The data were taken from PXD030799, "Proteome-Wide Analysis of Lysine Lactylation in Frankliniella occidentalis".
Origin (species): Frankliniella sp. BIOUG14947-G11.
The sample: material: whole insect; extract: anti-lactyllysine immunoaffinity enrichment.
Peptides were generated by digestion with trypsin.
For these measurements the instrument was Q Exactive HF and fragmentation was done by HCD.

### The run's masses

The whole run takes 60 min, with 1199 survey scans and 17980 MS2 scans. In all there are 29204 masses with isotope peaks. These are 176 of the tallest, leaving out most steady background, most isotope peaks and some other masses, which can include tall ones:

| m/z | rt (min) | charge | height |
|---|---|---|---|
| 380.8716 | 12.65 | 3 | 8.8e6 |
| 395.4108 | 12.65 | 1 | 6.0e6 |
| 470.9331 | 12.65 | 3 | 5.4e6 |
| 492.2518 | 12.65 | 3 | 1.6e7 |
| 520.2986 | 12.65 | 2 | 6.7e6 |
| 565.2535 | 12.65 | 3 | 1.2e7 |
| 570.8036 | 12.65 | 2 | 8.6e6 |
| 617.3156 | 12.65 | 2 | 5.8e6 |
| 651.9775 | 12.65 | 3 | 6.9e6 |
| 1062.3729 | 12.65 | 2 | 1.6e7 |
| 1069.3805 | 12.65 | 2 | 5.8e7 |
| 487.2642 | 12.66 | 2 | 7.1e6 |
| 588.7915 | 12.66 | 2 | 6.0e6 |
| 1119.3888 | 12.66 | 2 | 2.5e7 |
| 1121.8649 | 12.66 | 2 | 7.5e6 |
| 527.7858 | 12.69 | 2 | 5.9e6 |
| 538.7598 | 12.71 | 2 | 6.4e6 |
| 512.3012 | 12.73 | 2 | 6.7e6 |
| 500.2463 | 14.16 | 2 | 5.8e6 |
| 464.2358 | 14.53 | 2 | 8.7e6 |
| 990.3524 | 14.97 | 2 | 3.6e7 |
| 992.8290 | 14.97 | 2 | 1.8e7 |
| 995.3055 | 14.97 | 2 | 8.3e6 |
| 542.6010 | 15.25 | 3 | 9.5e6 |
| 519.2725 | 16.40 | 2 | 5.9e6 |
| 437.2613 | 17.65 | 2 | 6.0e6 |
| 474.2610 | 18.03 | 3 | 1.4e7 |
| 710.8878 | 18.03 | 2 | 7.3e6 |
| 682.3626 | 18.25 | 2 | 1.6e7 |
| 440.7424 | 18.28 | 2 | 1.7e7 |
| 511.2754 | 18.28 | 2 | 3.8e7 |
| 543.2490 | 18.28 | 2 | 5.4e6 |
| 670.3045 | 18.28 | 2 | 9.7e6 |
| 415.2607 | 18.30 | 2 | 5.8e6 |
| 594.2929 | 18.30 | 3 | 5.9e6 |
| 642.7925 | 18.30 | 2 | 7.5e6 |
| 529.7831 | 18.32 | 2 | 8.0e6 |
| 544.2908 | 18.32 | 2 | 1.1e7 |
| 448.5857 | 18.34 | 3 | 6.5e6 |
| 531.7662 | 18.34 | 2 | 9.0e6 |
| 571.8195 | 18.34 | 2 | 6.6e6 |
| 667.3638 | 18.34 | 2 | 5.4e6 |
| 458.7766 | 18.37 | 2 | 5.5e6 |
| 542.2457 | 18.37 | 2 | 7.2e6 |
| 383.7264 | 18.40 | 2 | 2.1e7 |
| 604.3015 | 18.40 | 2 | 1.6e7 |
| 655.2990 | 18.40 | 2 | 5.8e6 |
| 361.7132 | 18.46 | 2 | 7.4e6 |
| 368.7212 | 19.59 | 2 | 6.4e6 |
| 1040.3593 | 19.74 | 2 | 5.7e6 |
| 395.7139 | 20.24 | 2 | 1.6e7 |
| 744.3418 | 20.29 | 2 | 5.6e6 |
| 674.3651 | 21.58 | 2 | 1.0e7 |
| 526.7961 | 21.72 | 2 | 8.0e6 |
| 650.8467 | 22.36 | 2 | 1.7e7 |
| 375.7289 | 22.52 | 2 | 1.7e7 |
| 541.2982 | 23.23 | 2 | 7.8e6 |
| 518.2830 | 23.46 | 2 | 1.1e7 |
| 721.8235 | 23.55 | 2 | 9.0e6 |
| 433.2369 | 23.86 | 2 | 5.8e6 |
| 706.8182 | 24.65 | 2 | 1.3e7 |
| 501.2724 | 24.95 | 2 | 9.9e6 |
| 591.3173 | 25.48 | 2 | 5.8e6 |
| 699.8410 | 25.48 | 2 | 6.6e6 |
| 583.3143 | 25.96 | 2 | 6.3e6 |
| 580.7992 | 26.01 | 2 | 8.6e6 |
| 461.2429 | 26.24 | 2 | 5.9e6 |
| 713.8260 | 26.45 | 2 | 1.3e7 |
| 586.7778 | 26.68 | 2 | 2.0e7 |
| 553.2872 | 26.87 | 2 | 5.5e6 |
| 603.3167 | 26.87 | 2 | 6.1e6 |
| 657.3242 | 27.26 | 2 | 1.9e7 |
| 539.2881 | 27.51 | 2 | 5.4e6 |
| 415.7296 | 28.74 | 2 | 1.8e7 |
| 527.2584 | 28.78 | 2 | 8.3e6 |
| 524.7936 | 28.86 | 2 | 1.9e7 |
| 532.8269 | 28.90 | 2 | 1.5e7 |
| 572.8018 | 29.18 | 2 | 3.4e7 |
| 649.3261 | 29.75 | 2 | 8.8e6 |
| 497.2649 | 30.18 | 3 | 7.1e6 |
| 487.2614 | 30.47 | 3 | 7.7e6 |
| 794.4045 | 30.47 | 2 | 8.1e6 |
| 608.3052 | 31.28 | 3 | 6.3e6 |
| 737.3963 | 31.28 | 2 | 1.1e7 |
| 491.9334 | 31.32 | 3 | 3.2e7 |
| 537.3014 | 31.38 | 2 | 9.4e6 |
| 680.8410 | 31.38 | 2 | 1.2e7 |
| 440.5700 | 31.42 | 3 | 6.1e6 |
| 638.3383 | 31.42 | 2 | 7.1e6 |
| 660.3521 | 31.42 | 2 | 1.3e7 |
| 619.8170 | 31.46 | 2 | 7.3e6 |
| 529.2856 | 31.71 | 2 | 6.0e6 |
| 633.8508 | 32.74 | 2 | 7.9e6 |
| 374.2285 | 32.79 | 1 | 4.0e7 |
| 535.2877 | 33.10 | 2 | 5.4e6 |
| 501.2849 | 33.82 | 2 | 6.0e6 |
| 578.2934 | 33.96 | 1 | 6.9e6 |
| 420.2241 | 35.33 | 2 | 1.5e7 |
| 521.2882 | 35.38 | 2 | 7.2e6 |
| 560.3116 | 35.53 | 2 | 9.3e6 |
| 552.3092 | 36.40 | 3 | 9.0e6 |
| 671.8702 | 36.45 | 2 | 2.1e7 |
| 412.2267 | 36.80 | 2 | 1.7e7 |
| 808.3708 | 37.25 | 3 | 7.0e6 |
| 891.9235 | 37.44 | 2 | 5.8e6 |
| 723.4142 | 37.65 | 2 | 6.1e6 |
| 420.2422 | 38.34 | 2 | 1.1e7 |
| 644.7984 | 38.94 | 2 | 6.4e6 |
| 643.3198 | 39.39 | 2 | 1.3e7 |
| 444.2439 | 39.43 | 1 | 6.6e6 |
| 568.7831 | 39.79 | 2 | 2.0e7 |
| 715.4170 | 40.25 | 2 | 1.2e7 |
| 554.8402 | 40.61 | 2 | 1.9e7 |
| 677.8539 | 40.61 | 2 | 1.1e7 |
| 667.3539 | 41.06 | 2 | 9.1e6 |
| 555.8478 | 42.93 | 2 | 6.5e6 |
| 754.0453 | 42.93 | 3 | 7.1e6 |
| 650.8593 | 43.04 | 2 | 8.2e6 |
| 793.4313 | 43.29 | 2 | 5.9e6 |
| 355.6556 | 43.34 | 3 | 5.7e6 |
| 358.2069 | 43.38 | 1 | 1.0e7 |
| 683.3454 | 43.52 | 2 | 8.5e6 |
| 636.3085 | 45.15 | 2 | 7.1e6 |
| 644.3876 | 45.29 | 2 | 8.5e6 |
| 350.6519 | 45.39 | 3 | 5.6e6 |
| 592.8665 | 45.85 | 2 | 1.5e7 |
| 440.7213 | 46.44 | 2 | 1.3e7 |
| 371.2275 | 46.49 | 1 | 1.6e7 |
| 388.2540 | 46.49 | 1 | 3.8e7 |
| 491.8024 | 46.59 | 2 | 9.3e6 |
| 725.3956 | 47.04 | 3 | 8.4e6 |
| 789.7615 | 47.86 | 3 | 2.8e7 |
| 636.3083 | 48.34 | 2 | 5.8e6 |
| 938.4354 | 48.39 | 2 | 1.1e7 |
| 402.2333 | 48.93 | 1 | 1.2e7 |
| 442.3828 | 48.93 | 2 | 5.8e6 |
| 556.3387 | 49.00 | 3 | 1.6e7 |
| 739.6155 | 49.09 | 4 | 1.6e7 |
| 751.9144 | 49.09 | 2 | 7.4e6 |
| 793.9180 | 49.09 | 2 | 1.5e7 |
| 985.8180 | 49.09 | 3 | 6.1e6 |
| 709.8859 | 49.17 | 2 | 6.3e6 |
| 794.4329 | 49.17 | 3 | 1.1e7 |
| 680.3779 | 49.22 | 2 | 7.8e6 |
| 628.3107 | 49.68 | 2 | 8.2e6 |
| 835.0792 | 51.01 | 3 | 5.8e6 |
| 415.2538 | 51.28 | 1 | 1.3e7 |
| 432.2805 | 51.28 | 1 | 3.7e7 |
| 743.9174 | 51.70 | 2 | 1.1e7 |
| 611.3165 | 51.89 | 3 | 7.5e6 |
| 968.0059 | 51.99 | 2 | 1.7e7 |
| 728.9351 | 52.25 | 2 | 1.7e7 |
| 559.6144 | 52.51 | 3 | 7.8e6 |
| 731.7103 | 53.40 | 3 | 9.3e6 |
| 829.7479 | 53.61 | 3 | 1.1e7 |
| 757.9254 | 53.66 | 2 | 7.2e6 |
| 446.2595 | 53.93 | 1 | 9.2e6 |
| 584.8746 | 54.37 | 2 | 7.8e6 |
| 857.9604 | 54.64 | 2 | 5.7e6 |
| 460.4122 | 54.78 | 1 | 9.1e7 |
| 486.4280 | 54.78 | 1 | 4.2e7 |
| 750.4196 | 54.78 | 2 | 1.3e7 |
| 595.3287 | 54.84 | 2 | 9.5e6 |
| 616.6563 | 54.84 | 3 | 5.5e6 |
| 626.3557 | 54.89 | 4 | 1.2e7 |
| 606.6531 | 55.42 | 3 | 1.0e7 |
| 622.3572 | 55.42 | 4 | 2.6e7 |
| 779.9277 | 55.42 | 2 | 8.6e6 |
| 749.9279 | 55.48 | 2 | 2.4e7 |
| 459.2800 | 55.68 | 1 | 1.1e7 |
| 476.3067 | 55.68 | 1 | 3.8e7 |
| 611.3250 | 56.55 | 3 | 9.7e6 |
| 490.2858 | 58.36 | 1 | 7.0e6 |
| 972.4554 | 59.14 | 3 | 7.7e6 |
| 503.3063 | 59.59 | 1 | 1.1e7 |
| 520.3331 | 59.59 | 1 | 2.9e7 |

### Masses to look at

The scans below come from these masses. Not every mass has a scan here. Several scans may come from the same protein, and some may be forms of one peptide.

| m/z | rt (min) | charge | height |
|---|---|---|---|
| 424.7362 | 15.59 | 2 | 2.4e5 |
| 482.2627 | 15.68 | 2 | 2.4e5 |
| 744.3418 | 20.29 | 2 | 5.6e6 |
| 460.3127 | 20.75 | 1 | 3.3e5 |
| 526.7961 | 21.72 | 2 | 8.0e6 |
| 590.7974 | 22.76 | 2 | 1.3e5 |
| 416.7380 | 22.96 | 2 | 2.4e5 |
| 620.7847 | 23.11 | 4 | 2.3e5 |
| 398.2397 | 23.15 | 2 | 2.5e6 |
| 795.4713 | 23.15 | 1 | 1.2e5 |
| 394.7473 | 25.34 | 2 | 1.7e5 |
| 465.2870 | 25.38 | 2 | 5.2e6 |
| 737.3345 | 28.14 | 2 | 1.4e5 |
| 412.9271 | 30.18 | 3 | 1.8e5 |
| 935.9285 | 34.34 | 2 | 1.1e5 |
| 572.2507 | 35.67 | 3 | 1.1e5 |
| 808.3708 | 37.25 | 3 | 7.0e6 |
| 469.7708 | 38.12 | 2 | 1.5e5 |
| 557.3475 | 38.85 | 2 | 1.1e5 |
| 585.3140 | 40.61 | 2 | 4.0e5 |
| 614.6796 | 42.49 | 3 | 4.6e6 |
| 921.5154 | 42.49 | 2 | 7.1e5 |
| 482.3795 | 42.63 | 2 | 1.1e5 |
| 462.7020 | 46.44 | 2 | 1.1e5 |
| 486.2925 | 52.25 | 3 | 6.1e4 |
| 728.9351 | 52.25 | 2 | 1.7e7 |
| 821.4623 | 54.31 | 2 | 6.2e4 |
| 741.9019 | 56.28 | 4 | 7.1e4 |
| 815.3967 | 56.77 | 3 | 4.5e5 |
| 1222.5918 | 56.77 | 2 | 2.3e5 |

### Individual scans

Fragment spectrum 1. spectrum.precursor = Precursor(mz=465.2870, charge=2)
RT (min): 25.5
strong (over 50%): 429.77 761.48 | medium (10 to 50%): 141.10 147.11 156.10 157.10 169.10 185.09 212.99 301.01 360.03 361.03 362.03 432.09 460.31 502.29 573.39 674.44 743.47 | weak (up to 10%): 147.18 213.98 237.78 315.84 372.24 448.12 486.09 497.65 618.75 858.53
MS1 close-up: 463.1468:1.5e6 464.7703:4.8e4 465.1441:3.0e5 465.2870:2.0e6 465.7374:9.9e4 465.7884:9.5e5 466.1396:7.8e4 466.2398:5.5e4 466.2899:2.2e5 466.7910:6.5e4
Peptide: APSTIK[Lactyl]IK
Match confidence: strong
Peak assignments: 141.10 = a2 | 147.11 = y1 | 157.10 = int(PS-CO) | 169.10 = b2 | 185.09 = int(PS) | 372.24 = y6-H2O++ | 429.77 = y7++ | 460.31 = y3 | 502.29 = int(STIK[Lactyl]) | 573.39 = y4 | 674.44 = y5 | 743.47 = y6-H2O | 761.48 = y6 | 858.53 = y7

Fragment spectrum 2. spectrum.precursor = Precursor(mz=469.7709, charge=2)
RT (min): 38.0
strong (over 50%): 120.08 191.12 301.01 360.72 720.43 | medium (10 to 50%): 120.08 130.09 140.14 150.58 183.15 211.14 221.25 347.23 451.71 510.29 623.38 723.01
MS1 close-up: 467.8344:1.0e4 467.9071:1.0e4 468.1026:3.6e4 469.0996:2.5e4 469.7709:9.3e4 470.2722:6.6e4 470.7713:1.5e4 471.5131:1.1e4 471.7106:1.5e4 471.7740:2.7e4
Peptide: AFPLYK[Lactyl]K
Match confidence: moderate
Alternatives: AFPLYKK[Lactyl] (very weak)
Peak assignments (first sequence): 120.08 = immonium F | 130.09 = y1-NH3 | 183.15 = int(PL-CO) | 191.12 = a2 | 211.14 = int(PL) | 347.23 = y2 | 360.72 = y5++ | 510.29 = y3 | 623.38 = y4 | 720.43 = y5

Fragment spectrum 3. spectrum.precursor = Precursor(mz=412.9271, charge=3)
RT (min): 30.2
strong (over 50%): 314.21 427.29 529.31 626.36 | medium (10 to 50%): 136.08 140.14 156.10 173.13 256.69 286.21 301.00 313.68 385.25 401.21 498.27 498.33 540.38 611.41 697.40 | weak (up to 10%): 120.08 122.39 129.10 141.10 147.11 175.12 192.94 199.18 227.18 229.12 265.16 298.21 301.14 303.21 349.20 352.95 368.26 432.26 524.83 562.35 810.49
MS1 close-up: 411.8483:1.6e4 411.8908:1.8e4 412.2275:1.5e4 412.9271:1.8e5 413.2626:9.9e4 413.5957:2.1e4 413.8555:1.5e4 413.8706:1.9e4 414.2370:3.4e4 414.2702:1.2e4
Peptide: IK[Lactyl]IIAPPERK
Match confidence: strong
Peak assignments: 129.10 = y1-H2O | 147.11 = y1 | 199.18 = int(II-CO) | 227.18 = int(II) | 265.16 = y4++ | 286.21 = a2 | 298.21 = int(IIA) | 303.21 = y2 | 313.68 = y5++ | 314.21 = b2 | 349.20 = y6++ | 427.29 = b3 | 432.26 = y3 | 498.33 = int(K[Lactyl]IIA) | 529.31 = y4 | 540.38 = b4 | 562.35 = y9++ | 611.41 = b5 | 626.36 = y5 | 697.40 = y6 | 810.49 = y7

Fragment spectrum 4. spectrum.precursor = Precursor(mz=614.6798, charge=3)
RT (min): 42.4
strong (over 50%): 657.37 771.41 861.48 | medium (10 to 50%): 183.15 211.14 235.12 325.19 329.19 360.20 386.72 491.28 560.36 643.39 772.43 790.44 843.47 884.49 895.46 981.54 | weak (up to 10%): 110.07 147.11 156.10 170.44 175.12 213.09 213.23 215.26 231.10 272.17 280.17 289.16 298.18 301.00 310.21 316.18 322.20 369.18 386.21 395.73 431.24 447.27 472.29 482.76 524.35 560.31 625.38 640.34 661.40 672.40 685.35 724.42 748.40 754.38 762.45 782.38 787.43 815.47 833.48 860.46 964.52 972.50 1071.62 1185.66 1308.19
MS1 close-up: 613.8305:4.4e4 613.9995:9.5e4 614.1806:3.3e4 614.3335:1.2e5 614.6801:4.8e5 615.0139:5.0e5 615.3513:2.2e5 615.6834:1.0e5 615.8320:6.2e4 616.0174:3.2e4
Peptide: HPVLLTEAPLNPK[Lactyl]ANR
Match confidence: strong
Peak assignments: 110.07 = immonium H | 175.12 = y1 | 183.15 = int(PL-CO) | 211.14 = int(PL) | 213.09 = int(TE-H2O) | 231.10 = int(TE) | 235.12 = b2 | 289.16 = y2 | 298.18 = int(PK[Lactyl]) | 310.21 = int(PVL) | 316.18 = b3-H2O | 322.20 = b6-H2O++ | 325.19 = int(PLN) | 329.19 = y5++ | 360.20 = y3 | 386.21 = y6++ | 386.72 = b7-H2O++ | 395.73 = b7++ | 431.24 = b8++ | 447.27 = b4 | 482.76 = y8-NH3++ | 491.28 = y8++ | 524.35 = int(PVLLT) | 560.31 = y4 | 560.36 = b5 | 640.34 = y5-NH3 | 643.39 = b6-H2O | 657.37 = y5 | 661.40 = b6 | 754.38 = y6-NH3 | 762.45 = a7 | 771.41 = y6 | 772.43 = b7-H2O | 790.44 = b7 | 833.48 = a8 | 843.47 = b8-H2O | 861.48 = b8 | 884.49 = y7 | 964.52 = y8-NH3 | 981.54 = y8 | 1071.62 = b10 | 1185.66 = b11

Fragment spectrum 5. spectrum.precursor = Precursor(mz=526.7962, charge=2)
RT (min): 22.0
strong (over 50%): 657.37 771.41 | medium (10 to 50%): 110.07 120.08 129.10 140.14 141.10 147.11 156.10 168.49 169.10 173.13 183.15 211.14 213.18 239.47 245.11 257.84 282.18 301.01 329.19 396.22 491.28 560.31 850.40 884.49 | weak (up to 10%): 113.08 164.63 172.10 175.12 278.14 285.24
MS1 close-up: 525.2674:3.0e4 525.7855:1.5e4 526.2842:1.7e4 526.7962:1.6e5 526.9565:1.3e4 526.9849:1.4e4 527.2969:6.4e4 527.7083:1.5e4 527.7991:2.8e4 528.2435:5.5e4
Relative to scan 4, this peptide measures about 789.44 Da lighter. Recurring here: that scan's y1, y4, y5, y5++, y6, y7 and y8++. Moved by the same mass: that scan's b10 to 282.18 (b3 here), b11 to 396.22 (b4 here).
Peptide: APLNPK[Lactyl]ANR
Match confidence: strong
Peak assignments: 141.10 = a2 | 169.10 = b2 | 175.12 = y1 | 183.15 = int(PL-CO) | 211.14 = int(PL) | 282.18 = b3 | 329.19 = y5++ | 396.22 = b4 | 491.28 = y8++ | 560.31 = y4 | 657.37 = y5 | 771.41 = y6 | 884.49 = y7

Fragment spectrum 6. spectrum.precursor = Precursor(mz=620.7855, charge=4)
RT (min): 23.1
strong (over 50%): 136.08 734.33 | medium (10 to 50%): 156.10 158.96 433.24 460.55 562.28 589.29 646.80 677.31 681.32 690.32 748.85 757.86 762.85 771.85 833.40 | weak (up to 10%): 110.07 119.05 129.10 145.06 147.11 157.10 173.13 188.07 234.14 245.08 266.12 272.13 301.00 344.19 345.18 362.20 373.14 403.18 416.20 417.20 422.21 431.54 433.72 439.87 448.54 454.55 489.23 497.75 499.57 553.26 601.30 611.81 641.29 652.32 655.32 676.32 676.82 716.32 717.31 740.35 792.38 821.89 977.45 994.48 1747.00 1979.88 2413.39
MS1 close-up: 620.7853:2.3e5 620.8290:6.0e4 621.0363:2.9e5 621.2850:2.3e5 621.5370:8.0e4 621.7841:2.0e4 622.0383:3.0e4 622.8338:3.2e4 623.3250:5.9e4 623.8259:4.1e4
Peptide: YQGIM[Oxidation]VGMGQK[Lactyl]DSYVGDEAQSK with an M+1 precursor
Match confidence: very weak
Alternatives: YQGIMVGM[Oxidation]GQK[Lactyl]DSYVGDEAQSK with an M+1 precursor (very weak)
Peak assignments (first sequence): 129.10 = y1-H2O | 136.08 = immonium Y | 147.11 = y1 | 157.10 = int(VG) | 234.14 = y2 | 245.08 = int(DE) | 272.13 = int(VGD) | 344.19 = y3-H2O | 345.18 = y3-NH3 | 362.20 = y3 | 373.14 = int(GDEA) | 403.18 = int(K[Lactyl]DS) | 417.20 = y8++ | 433.24 = y4 | 562.28 = y5 | 677.31 = y6 | 690.32 = b6-H2O | 716.32 = y7-H2O | 717.31 = y7-NH3 | 734.33 = y7 | 833.40 = y8

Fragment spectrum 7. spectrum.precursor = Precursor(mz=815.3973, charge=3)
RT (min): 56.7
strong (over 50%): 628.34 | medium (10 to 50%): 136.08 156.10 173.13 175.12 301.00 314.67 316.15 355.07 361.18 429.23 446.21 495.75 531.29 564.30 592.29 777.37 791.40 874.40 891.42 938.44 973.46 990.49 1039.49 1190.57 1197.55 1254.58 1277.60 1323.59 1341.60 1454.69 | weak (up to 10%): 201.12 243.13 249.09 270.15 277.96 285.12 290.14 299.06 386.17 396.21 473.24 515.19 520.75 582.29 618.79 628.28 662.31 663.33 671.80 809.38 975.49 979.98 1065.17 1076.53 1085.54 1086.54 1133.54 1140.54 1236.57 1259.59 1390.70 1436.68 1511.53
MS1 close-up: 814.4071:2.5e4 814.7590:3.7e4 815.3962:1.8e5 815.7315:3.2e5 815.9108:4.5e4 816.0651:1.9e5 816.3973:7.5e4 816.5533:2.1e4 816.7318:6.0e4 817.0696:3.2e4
Peptide: K[Lactyl]DLYANNVLSGGTTM[Oxidation]YPGIADR
Match confidence: strong
Peak assignments: 136.08 = immonium Y | 173.13 = a1 | 175.12 = y1 | 201.12 = int(LS) | 249.09 = int(TM[Oxidation]) | 290.14 = y2 | 314.67 = y6++ | 316.15 = b2 | 361.18 = y3 | 396.21 = y7++ | 429.23 = b3 | 446.21 = b7++ | 495.75 = b8++ | 531.29 = y5 | 564.30 = a4 | 592.29 = b4 | 618.79 = y12-H2O++ | 628.34 = y6 | 662.31 = y13-H2O++ | 663.33 = b5 | 777.37 = b6 | 791.40 = y7 | 874.40 = b7-NH3 | 891.42 = b7 | 938.44 = y8 | 973.46 = b8-NH3 | 975.49 = y9-CH4SO | 990.49 = b8 | 1039.49 = y9 | 1086.54 = b9-NH3 | 1140.54 = y10 | 1190.57 = y12-CH4SO | 1197.55 = y11 | 1236.57 = y12-H2O | 1254.58 = y12 | 1277.60 = y13-CH4SO | 1323.59 = y13-H2O | 1341.60 = y13 | 1390.70 = y14-CH4SO | 1436.68 = y14-H2O | 1454.69 = y14

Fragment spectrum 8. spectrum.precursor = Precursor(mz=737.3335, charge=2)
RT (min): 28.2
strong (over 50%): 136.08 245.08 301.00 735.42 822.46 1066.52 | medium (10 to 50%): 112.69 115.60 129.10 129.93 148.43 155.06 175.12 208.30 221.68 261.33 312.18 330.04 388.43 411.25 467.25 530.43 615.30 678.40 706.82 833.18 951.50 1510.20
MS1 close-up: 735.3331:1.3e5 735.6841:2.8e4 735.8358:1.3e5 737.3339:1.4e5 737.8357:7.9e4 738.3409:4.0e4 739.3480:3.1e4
Peptide: DEYDESGPGIVHR
Match confidence: very strong
Peak assignments: 136.08 = immonium Y | 175.12 = y1 | 245.08 = b2 | 312.18 = y2 | 411.25 = y3 | 467.25 = y9-H2O++ | 615.30 = y11++ | 678.40 = y6 | 735.42 = y7 | 822.46 = y8 | 951.50 = y9 | 1066.52 = y10

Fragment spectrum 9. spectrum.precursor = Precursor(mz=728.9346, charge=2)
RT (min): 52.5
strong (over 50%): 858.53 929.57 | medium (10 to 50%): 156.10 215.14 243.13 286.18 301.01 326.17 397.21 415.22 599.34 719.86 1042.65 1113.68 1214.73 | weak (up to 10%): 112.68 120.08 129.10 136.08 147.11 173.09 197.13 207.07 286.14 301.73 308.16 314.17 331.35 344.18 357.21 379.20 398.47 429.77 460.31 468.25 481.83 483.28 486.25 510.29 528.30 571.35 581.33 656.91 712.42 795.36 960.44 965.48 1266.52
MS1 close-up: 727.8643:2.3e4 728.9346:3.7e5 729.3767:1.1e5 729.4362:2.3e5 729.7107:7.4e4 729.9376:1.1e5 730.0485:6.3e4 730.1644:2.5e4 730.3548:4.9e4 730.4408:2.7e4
Compared with scan 1, this peptide measures about 527.30 Da heavier. Recurring here: that scan's y1, y3, y7 and y7++.
Peptide: EITALAPSTIK[Lactyl]IK
Match confidence: strong
Peak assignments: 129.10 = y1-H2O | 147.11 = y1 | 173.09 = int(TA) | 215.14 = a2 | 243.13 = b2 | 286.14 = int(PST) | 286.18 = int(ITA) | 326.17 = b3-H2O | 344.18 = b3 | 357.21 = int(TALA) | 397.21 = b4-H2O | 415.22 = b4 | 429.77 = y7++ | 460.31 = y3 | 510.29 = b5-H2O | 528.30 = b5 | 571.35 = a6 | 581.33 = b6-H2O | 599.34 = b6 | 712.42 = int(PSTIK[Lactyl]I) | 858.53 = y7 | 929.57 = y8 | 1042.65 = y9 | 1113.68 = y10 | 1214.73 = y11

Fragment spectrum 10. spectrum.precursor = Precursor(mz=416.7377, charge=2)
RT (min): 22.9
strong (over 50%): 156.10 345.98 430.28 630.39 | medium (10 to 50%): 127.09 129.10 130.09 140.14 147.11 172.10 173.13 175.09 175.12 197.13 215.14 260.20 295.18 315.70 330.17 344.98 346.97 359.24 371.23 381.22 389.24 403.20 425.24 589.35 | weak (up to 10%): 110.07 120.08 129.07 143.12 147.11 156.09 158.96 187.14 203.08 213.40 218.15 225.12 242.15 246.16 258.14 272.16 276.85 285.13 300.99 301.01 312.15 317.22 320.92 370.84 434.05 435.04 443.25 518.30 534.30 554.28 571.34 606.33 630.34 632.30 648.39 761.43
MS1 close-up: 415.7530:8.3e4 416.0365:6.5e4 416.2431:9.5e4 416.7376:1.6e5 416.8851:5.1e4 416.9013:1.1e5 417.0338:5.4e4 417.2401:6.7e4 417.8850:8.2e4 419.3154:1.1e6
Peptide: AMK[Lactyl]ALAR
Match confidence: strong
Peak assignments: 175.09 = a2 | 175.12 = y1 | 203.08 = b2 | 246.16 = y2 | 315.70 = y5++ | 359.24 = y3 | 381.22 = y6++ | 403.20 = b3 | 430.28 = y4 | 630.39 = y5 | 761.43 = y6

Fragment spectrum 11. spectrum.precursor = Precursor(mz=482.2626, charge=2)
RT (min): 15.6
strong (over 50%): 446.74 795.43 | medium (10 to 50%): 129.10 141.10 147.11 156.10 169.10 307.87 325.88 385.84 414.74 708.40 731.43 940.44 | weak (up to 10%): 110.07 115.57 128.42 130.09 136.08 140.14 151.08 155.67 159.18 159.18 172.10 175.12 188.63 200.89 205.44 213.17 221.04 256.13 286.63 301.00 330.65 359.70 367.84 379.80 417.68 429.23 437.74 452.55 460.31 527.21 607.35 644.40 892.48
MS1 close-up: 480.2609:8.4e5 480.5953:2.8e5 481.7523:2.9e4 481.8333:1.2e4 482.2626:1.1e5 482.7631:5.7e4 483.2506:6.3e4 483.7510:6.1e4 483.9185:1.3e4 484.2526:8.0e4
Peptide: APSTM[Oxidation]K[Lactyl]IK
Match confidence: strong
Peak assignments: 129.10 = y1-H2O | 130.09 = y1-NH3 | 141.10 = a2 | 147.11 = y1 | 151.08 = b2-H2O | 169.10 = b2 | 256.13 = b3 | 414.74 = y7-CH4SO++ | 437.74 = y7-H2O++ | 446.74 = y7++ | 460.31 = y3 | 607.35 = y4 | 644.40 = y5-CH4SO | 708.40 = y5 | 731.43 = y6-CH4SO | 795.43 = y6 | 892.48 = y7

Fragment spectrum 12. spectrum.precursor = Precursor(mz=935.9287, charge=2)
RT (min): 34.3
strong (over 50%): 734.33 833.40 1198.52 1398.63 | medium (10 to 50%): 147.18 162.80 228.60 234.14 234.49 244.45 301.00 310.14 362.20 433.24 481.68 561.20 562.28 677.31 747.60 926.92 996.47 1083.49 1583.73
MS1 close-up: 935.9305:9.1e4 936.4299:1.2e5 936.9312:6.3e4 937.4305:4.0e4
Peptide: VGMGQK[Lactyl]DSYVGDEAQSK
Match confidence: strong
Peak assignments: 234.14 = y2 | 362.20 = y3 | 433.24 = y4 | 562.28 = y5 | 677.31 = y6 | 734.33 = y7 | 833.40 = y8 | 926.92 = precursor-H2O++ | 996.47 = y9 | 1083.49 = y10 | 1198.52 = y11 | 1398.63 = y12 | 1583.73 = y14

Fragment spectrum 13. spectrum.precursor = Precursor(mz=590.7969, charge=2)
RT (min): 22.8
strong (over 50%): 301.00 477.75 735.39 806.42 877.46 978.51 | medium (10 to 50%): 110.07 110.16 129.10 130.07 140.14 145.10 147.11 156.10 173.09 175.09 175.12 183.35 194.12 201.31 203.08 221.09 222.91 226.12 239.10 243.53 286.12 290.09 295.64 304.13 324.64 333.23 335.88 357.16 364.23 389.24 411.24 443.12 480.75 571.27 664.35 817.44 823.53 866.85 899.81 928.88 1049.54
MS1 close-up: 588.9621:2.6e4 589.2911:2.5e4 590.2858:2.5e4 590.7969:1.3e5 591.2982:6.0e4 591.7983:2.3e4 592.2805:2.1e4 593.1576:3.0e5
Peptide: MATAAASTSLEK
Match confidence: very strong
Peak assignments: 129.10 = y1-H2O | 145.10 = int(AT-CO) | 147.11 = y1 | 173.09 = int(AT) | 175.09 = a2 | 203.08 = b2 | 286.12 = b3-H2O | 304.13 = b3 | 357.16 = b4-H2O | 389.24 = y3 | 480.75 = y10-H2O++ | 664.35 = y6 | 735.39 = y7 | 806.42 = y8 | 877.46 = y9 | 978.51 = y10 | 1049.54 = y11

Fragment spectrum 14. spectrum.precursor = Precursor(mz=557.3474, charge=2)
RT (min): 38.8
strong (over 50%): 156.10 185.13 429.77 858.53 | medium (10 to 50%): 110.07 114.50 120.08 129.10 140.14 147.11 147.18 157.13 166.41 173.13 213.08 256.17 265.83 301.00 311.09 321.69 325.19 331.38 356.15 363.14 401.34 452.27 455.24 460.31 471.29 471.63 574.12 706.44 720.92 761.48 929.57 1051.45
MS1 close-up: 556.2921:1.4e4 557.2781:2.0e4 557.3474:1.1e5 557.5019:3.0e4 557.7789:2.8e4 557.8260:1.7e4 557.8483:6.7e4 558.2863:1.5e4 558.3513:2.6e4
Against scan 1, this peptide measures about 184.12 Da heavier. The peaks in common include that scan's y1, y3, y6, y7 and y7++.
Peptide: ALAPSTIK[Lactyl]IK
Match confidence: strong
Peak assignments: 129.10 = y1-H2O | 147.11 = y1 | 157.13 = a2 | 185.13 = b2 | 256.17 = b3 | 429.77 = y7++ | 460.31 = y3 | 761.48 = y6 | 858.53 = y7 | 929.57 = y8

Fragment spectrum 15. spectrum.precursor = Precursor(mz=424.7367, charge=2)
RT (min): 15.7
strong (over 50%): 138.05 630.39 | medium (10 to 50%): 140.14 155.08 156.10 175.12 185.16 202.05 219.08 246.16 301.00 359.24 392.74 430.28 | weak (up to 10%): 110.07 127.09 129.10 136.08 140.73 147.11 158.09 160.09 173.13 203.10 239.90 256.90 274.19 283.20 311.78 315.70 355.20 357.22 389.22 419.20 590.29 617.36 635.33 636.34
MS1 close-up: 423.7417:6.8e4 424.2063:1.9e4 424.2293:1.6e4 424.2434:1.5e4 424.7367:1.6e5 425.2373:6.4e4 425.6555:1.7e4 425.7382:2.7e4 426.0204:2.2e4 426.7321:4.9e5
Relative to scan 10, this peptide measures about 16.00 Da heavier. The peaks in common include that scan's y1, y2, y3, y4, y5 and y5++. Moved by the same mass, divided by the ion's charge: that scan's b2 to 219.08, b3 to 419.20, y6++ to 389.22.
Peptide: AM[Oxidation]K[Lactyl]ALAR
Match confidence: strong
Peak assignments: 155.08 = b2-CH4SO | 158.09 = y1-NH3 | 175.12 = y1 | 219.08 = b2 | 246.16 = y2 | 315.70 = y5++ | 355.20 = b3-CH4SO | 357.22 = y6-CH4SO++ | 359.24 = y3 | 389.22 = y6++ | 392.74 = precursor-CH4SO++ | 419.20 = b3 | 430.28 = y4 | 630.39 = y5

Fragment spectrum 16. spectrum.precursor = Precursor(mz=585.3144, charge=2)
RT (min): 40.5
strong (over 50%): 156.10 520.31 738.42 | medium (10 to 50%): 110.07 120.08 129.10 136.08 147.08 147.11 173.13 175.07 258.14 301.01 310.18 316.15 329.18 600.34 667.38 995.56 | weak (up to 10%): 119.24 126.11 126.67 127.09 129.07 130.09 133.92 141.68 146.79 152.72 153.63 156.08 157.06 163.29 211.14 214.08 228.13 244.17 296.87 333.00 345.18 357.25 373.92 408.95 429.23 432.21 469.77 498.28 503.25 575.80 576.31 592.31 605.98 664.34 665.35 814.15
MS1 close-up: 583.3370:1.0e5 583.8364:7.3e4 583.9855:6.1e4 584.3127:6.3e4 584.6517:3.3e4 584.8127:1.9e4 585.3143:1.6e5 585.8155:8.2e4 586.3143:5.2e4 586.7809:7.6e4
Peptide: SSGK[Lactyl]AFPLYK
Match confidence: strong
Peak assignments: 120.08 = immonium F | 129.10 = y1-H2O | 130.09 = y1-NH3 | 136.08 = immonium Y | 147.08 = a2 | 147.11 = y1 | 157.06 = b2-H2O | 175.07 = b2 | 211.14 = int(PL) | 214.08 = b3-H2O | 258.14 = int(GK[Lactyl]) | 310.18 = y2 | 329.18 = int(GK[Lactyl]A) | 345.18 = int(SGK[Lactyl]) | 432.21 = b4 | 469.77 = y7++ | 498.28 = y8++ | 503.25 = b5 | 520.31 = y4 | 576.31 = precursor-H2O++ | 667.38 = y5 | 738.42 = y6 | 995.56 = y8

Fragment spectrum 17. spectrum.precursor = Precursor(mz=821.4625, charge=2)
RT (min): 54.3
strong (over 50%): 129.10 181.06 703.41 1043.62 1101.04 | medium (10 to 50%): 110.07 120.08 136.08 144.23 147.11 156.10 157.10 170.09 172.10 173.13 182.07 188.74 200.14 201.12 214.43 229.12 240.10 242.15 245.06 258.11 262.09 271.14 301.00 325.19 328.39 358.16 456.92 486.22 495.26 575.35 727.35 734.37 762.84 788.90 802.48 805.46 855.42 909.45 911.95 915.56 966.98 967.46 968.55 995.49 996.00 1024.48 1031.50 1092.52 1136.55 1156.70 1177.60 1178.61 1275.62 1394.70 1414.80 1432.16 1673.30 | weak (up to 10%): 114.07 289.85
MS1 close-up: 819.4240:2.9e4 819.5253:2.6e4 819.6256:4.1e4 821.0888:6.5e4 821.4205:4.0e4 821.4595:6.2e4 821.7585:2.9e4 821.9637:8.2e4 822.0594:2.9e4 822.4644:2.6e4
Peptide: IDEQIQLVQSK[Lactyl]LR
Match confidence: strong
Peak assignments: 201.12 = a2 | 229.12 = b2 | 358.16 = b3 | 486.22 = b4 | 575.35 = y4 | 703.41 = y5 | 727.35 = b6 | 802.48 = y6 | 915.56 = y7 | 1043.62 = y8 | 1156.70 = y9

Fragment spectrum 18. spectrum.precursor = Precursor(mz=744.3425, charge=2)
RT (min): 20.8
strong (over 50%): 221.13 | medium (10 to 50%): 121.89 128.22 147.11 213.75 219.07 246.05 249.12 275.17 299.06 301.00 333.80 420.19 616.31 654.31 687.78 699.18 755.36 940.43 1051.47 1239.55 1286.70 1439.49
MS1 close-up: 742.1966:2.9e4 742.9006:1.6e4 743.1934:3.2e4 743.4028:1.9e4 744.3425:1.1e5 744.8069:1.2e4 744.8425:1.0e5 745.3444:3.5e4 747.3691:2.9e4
Peptide: TFGNQGQTSYEQK
Match confidence: very strong
Peak assignments: 147.11 = y1 | 221.13 = a2 | 249.12 = b2 | 275.17 = y2 | 420.19 = b4 | 654.31 = y5 | 755.36 = y6 | 940.43 = y8 | 1051.47 = y9-NH3 | 1239.55 = y11

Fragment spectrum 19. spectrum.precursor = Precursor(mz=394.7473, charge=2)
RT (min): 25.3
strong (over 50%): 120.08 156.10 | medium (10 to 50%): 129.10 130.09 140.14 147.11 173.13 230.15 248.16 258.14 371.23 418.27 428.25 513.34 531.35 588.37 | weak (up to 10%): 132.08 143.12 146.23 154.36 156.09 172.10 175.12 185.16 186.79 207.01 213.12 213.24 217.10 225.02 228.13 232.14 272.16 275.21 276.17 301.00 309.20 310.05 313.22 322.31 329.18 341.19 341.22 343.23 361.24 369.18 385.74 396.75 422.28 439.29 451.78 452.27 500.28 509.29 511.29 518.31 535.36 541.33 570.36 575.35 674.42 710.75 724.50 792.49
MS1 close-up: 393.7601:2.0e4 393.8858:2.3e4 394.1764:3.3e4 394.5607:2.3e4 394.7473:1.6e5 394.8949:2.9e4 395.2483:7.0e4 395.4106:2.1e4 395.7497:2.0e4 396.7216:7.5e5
Peptide: K[Lactyl]GLGITK
Match confidence: strong
Peak assignments: 129.10 = y1-H2O | 130.09 = y1-NH3 | 147.11 = y1 | 173.13 = a1 | 228.13 = int(GLG) | 230.15 = a2 | 248.16 = y2 | 258.14 = b2 | 272.16 = int(GIT) | 341.22 = int(GLGI) | 343.23 = a3 | 361.24 = y3 | 371.23 = b3 | 385.74 = precursor-H2O++ | 418.27 = y4 | 428.25 = b4 | 513.34 = y5-H2O | 531.35 = y5 | 541.33 = b5 | 570.36 = y6-H2O | 588.37 = y6

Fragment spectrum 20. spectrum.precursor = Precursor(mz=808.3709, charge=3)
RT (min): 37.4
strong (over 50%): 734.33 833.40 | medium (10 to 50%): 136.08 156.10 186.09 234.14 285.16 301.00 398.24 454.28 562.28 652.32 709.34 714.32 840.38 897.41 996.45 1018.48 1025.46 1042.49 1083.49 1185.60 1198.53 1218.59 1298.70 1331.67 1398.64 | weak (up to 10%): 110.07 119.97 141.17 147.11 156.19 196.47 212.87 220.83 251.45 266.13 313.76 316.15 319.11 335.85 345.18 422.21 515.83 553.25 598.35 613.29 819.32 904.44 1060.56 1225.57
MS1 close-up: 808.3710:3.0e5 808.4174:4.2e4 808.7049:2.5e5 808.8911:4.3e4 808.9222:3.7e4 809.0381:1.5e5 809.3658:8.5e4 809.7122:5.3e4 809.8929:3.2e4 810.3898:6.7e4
Against scan 12, the neutral mass is about 552.25 Da heavier. The peaks in common include that scan's y2, y5, y7, y8, y9, y10, y11 and y12.
Peptide: HQGVMVGMGQK[Lactyl]DSYVGDEAQSK
Match confidence: strong
Peak assignments: 110.07 = immonium H | 136.08 = immonium Y | 147.11 = y1 | 186.09 = int(QG) | 234.14 = y2 | 266.13 = b2 | 285.16 = int(QGV) | 316.15 = int(K[Lactyl]D) | 345.18 = y3-NH3 | 422.21 = b4 | 553.25 = b5 | 562.28 = y5 | 613.29 = b11++ | 652.32 = b6 | 709.34 = b7 | 714.32 = b13++ | 734.33 = y7 | 833.40 = y8 | 840.38 = b8 | 897.41 = b9 | 996.45 = y9 | 1025.46 = b10 | 1083.49 = y10 | 1198.53 = y11 | 1225.57 = b11 | 1398.64 = y12

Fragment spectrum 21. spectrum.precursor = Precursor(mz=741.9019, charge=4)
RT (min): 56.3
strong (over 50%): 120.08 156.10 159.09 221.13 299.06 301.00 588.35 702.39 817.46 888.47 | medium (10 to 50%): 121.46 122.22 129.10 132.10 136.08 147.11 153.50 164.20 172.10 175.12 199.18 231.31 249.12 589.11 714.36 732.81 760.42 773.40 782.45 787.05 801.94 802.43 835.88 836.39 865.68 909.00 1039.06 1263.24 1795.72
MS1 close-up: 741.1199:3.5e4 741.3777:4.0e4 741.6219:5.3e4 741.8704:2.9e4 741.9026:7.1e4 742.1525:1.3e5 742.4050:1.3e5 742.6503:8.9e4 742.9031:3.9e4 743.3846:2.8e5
Peptide: FIHLSALN[Deamidated]ATPKPEPK[hydroxyisobutyryl]MLWNGSGVLR with an M+1 precursor
Match confidence: very weak
Alternatives: FIHLSALNATPKPEPK[hydroxyisobutyryl]MLWNGSGVLR with an M+2 precursor (very weak)
Peak assignments (first sequence): 120.08 = immonium F | 159.09 = immonium W | 175.12 = y1 | 588.35 = y6 | 702.39 = y7 | 782.45 = b7 | 888.47 = y8

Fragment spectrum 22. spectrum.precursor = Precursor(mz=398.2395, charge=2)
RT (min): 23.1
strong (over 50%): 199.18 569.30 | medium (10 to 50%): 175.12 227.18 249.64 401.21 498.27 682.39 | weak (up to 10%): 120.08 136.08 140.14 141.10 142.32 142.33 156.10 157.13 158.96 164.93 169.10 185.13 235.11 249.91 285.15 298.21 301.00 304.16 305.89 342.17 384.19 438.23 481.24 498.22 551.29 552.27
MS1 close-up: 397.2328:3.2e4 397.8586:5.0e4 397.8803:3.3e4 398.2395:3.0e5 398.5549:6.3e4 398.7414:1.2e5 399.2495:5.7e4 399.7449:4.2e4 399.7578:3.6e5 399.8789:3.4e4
Peptide: IIAPPER
Match confidence: very strong
Peak assignments: 141.10 = int(AP-CO) | 157.13 = int(IA-CO) | 169.10 = int(AP) | 175.12 = y1 | 185.13 = int(IA) | 199.18 = a2 | 227.18 = b2 | 249.64 = y4++ | 285.15 = y5++ | 298.21 = b3 | 304.16 = y2 | 384.19 = y3-NH3 | 401.21 = y3 | 481.24 = y4-NH3 | 498.27 = y4 | 551.29 = y5-H2O | 552.27 = y5-NH3 | 569.30 = y5 | 682.39 = y6

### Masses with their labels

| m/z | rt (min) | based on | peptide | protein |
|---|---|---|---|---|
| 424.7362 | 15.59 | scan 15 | AM[Oxidation]K[Lactyl]ALAR | Uncharacterized protein LOC113208445 (A0A9C6XSE4) |
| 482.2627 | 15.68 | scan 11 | APSTM[Oxidation]K[Lactyl]IK | a variant or close relative of Actin, muscle (A0AAE1HM91) |
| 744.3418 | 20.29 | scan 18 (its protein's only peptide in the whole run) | TFGNQGQTSYEQK | Pupal cuticle protein G1A-like (A0A9C6WRX8) (rests on one peptide) |
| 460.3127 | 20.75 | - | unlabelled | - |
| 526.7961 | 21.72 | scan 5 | APLNPK[Lactyl]ANR | Actin, muscle (A0AAE1HM91) |
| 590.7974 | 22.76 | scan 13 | MATAAASTSLEK | Actin, muscle (A0AAE1HM91) |
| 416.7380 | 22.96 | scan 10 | AMK[Lactyl]ALAR | Uncharacterized protein LOC113208445 (A0A9C6XSE4) |
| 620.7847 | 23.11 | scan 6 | YQGIM[Oxidation]VGMGQK[Lactyl]DSYVGDEAQSK with an M+1 precursor (only a guess) | a variant or close relative of Actin, muscle (A0AAE1HM91), if the peptide is right |
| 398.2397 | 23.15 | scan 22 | IIAPPER | Actin, muscle (A0AAE1HM91) |
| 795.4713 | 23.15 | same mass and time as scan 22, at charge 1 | IIAPPER | Actin, muscle (A0AAE1HM91) |
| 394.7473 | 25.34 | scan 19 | K[Lactyl]GLGITK | NADH dehydrogenase [ubiquinone] 1 alpha subcomplex subunit 9, mitochondrial (A0A6J1SNG7) |
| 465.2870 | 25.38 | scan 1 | APSTIK[Lactyl]IK | Actin, muscle (A0AAE1HM91) |
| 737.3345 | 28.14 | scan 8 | DEYDESGPGIVHR | Actin, muscle (A0AAE1HM91) |
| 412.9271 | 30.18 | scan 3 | IK[Lactyl]IIAPPERK | Actin, muscle (A0AAE1HM91) |
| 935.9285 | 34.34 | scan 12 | VGMGQK[Lactyl]DSYVGDEAQSK | Actin, muscle (A0AAE1HM91) |
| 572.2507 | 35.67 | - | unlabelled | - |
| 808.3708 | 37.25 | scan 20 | HQGVMVGMGQK[Lactyl]DSYVGDEAQSK | Actin, muscle (A0AAE1HM91) |
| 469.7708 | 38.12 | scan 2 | AFPLYK[Lactyl]K (site uncertain) | NADH dehydrogenase [ubiquinone] 1 alpha subcomplex subunit 9, mitochondrial (A0A6J1SNG7) |
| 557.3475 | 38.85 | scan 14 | ALAPSTIK[Lactyl]IK | Actin, muscle (A0AAE1HM91) |
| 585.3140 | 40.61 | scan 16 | SSGK[Lactyl]AFPLYK | NADH dehydrogenase [ubiquinone] 1 alpha subcomplex subunit 9, mitochondrial (A0A6J1SNG7) |
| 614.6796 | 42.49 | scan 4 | HPVLLTEAPLNPK[Lactyl]ANR | Actin, muscle (A0AAE1HM91) |
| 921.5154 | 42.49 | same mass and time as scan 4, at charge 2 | HPVLLTEAPLNPK[Lactyl]ANR | Actin, muscle (A0AAE1HM91) |
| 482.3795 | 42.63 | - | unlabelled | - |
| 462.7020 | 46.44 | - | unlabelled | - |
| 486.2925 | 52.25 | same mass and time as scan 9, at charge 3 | EITALAPSTIK[Lactyl]IK | Actin, muscle (A0AAE1HM91) |
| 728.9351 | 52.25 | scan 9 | EITALAPSTIK[Lactyl]IK | Actin, muscle (A0AAE1HM91) |
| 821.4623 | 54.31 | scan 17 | IDEQIQLVQSK[Lactyl]LR | Uncharacterized protein LOC113208445 (A0A9C6XSE4) |
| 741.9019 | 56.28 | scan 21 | FIHLSALN[Deamidated]ATPKPEPK[hydroxyisobutyryl]MLWNGSGVLR with an M+1 precursor (only a guess) | NADH dehydrogenase [ubiquinone] 1 alpha subcomplex subunit 9, mitochondrial (A0A6J1SNG7), if the peptide is right |
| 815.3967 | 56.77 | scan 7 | K[Lactyl]DLYANNVLSGGTTM[Oxidation]YPGIADR | Actin, muscle (A0AAE1HM91) |
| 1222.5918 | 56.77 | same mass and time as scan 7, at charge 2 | K[Lactyl]DLYANNVLSGGTTM[Oxidation]YPGIADR | Actin, muscle (A0AAE1HM91) |

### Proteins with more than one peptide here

- Scans 1, 3, 4, 5, 7, 8, 9, 11, 12, 13, 14, 20 and 22: 13 peptides of Actin, muscle (KUF71_002213, A0AAE1HM91, Frankliniella fusca) or of its close relatives. Scan 6 may belong here too.
- Scans 2, 16 and 19: 3 peptides of NADH dehydrogenase [ubiquinone] 1 alpha subcomplex subunit 9, mitochondrial (LOC113207666, A0A6J1SNG7, Frankliniella occidentalis). These scans cover residues 236-252 of its 401 residues. Scan 21 may belong here too.
- Scans 10, 15 and 17: 2 peptides of Uncharacterized protein LOC113208445 (LOC113208445, A0A9C6XSE4, Frankliniella occidentalis). These scans cover residues 652-658 and 688-700 of its 700 residues.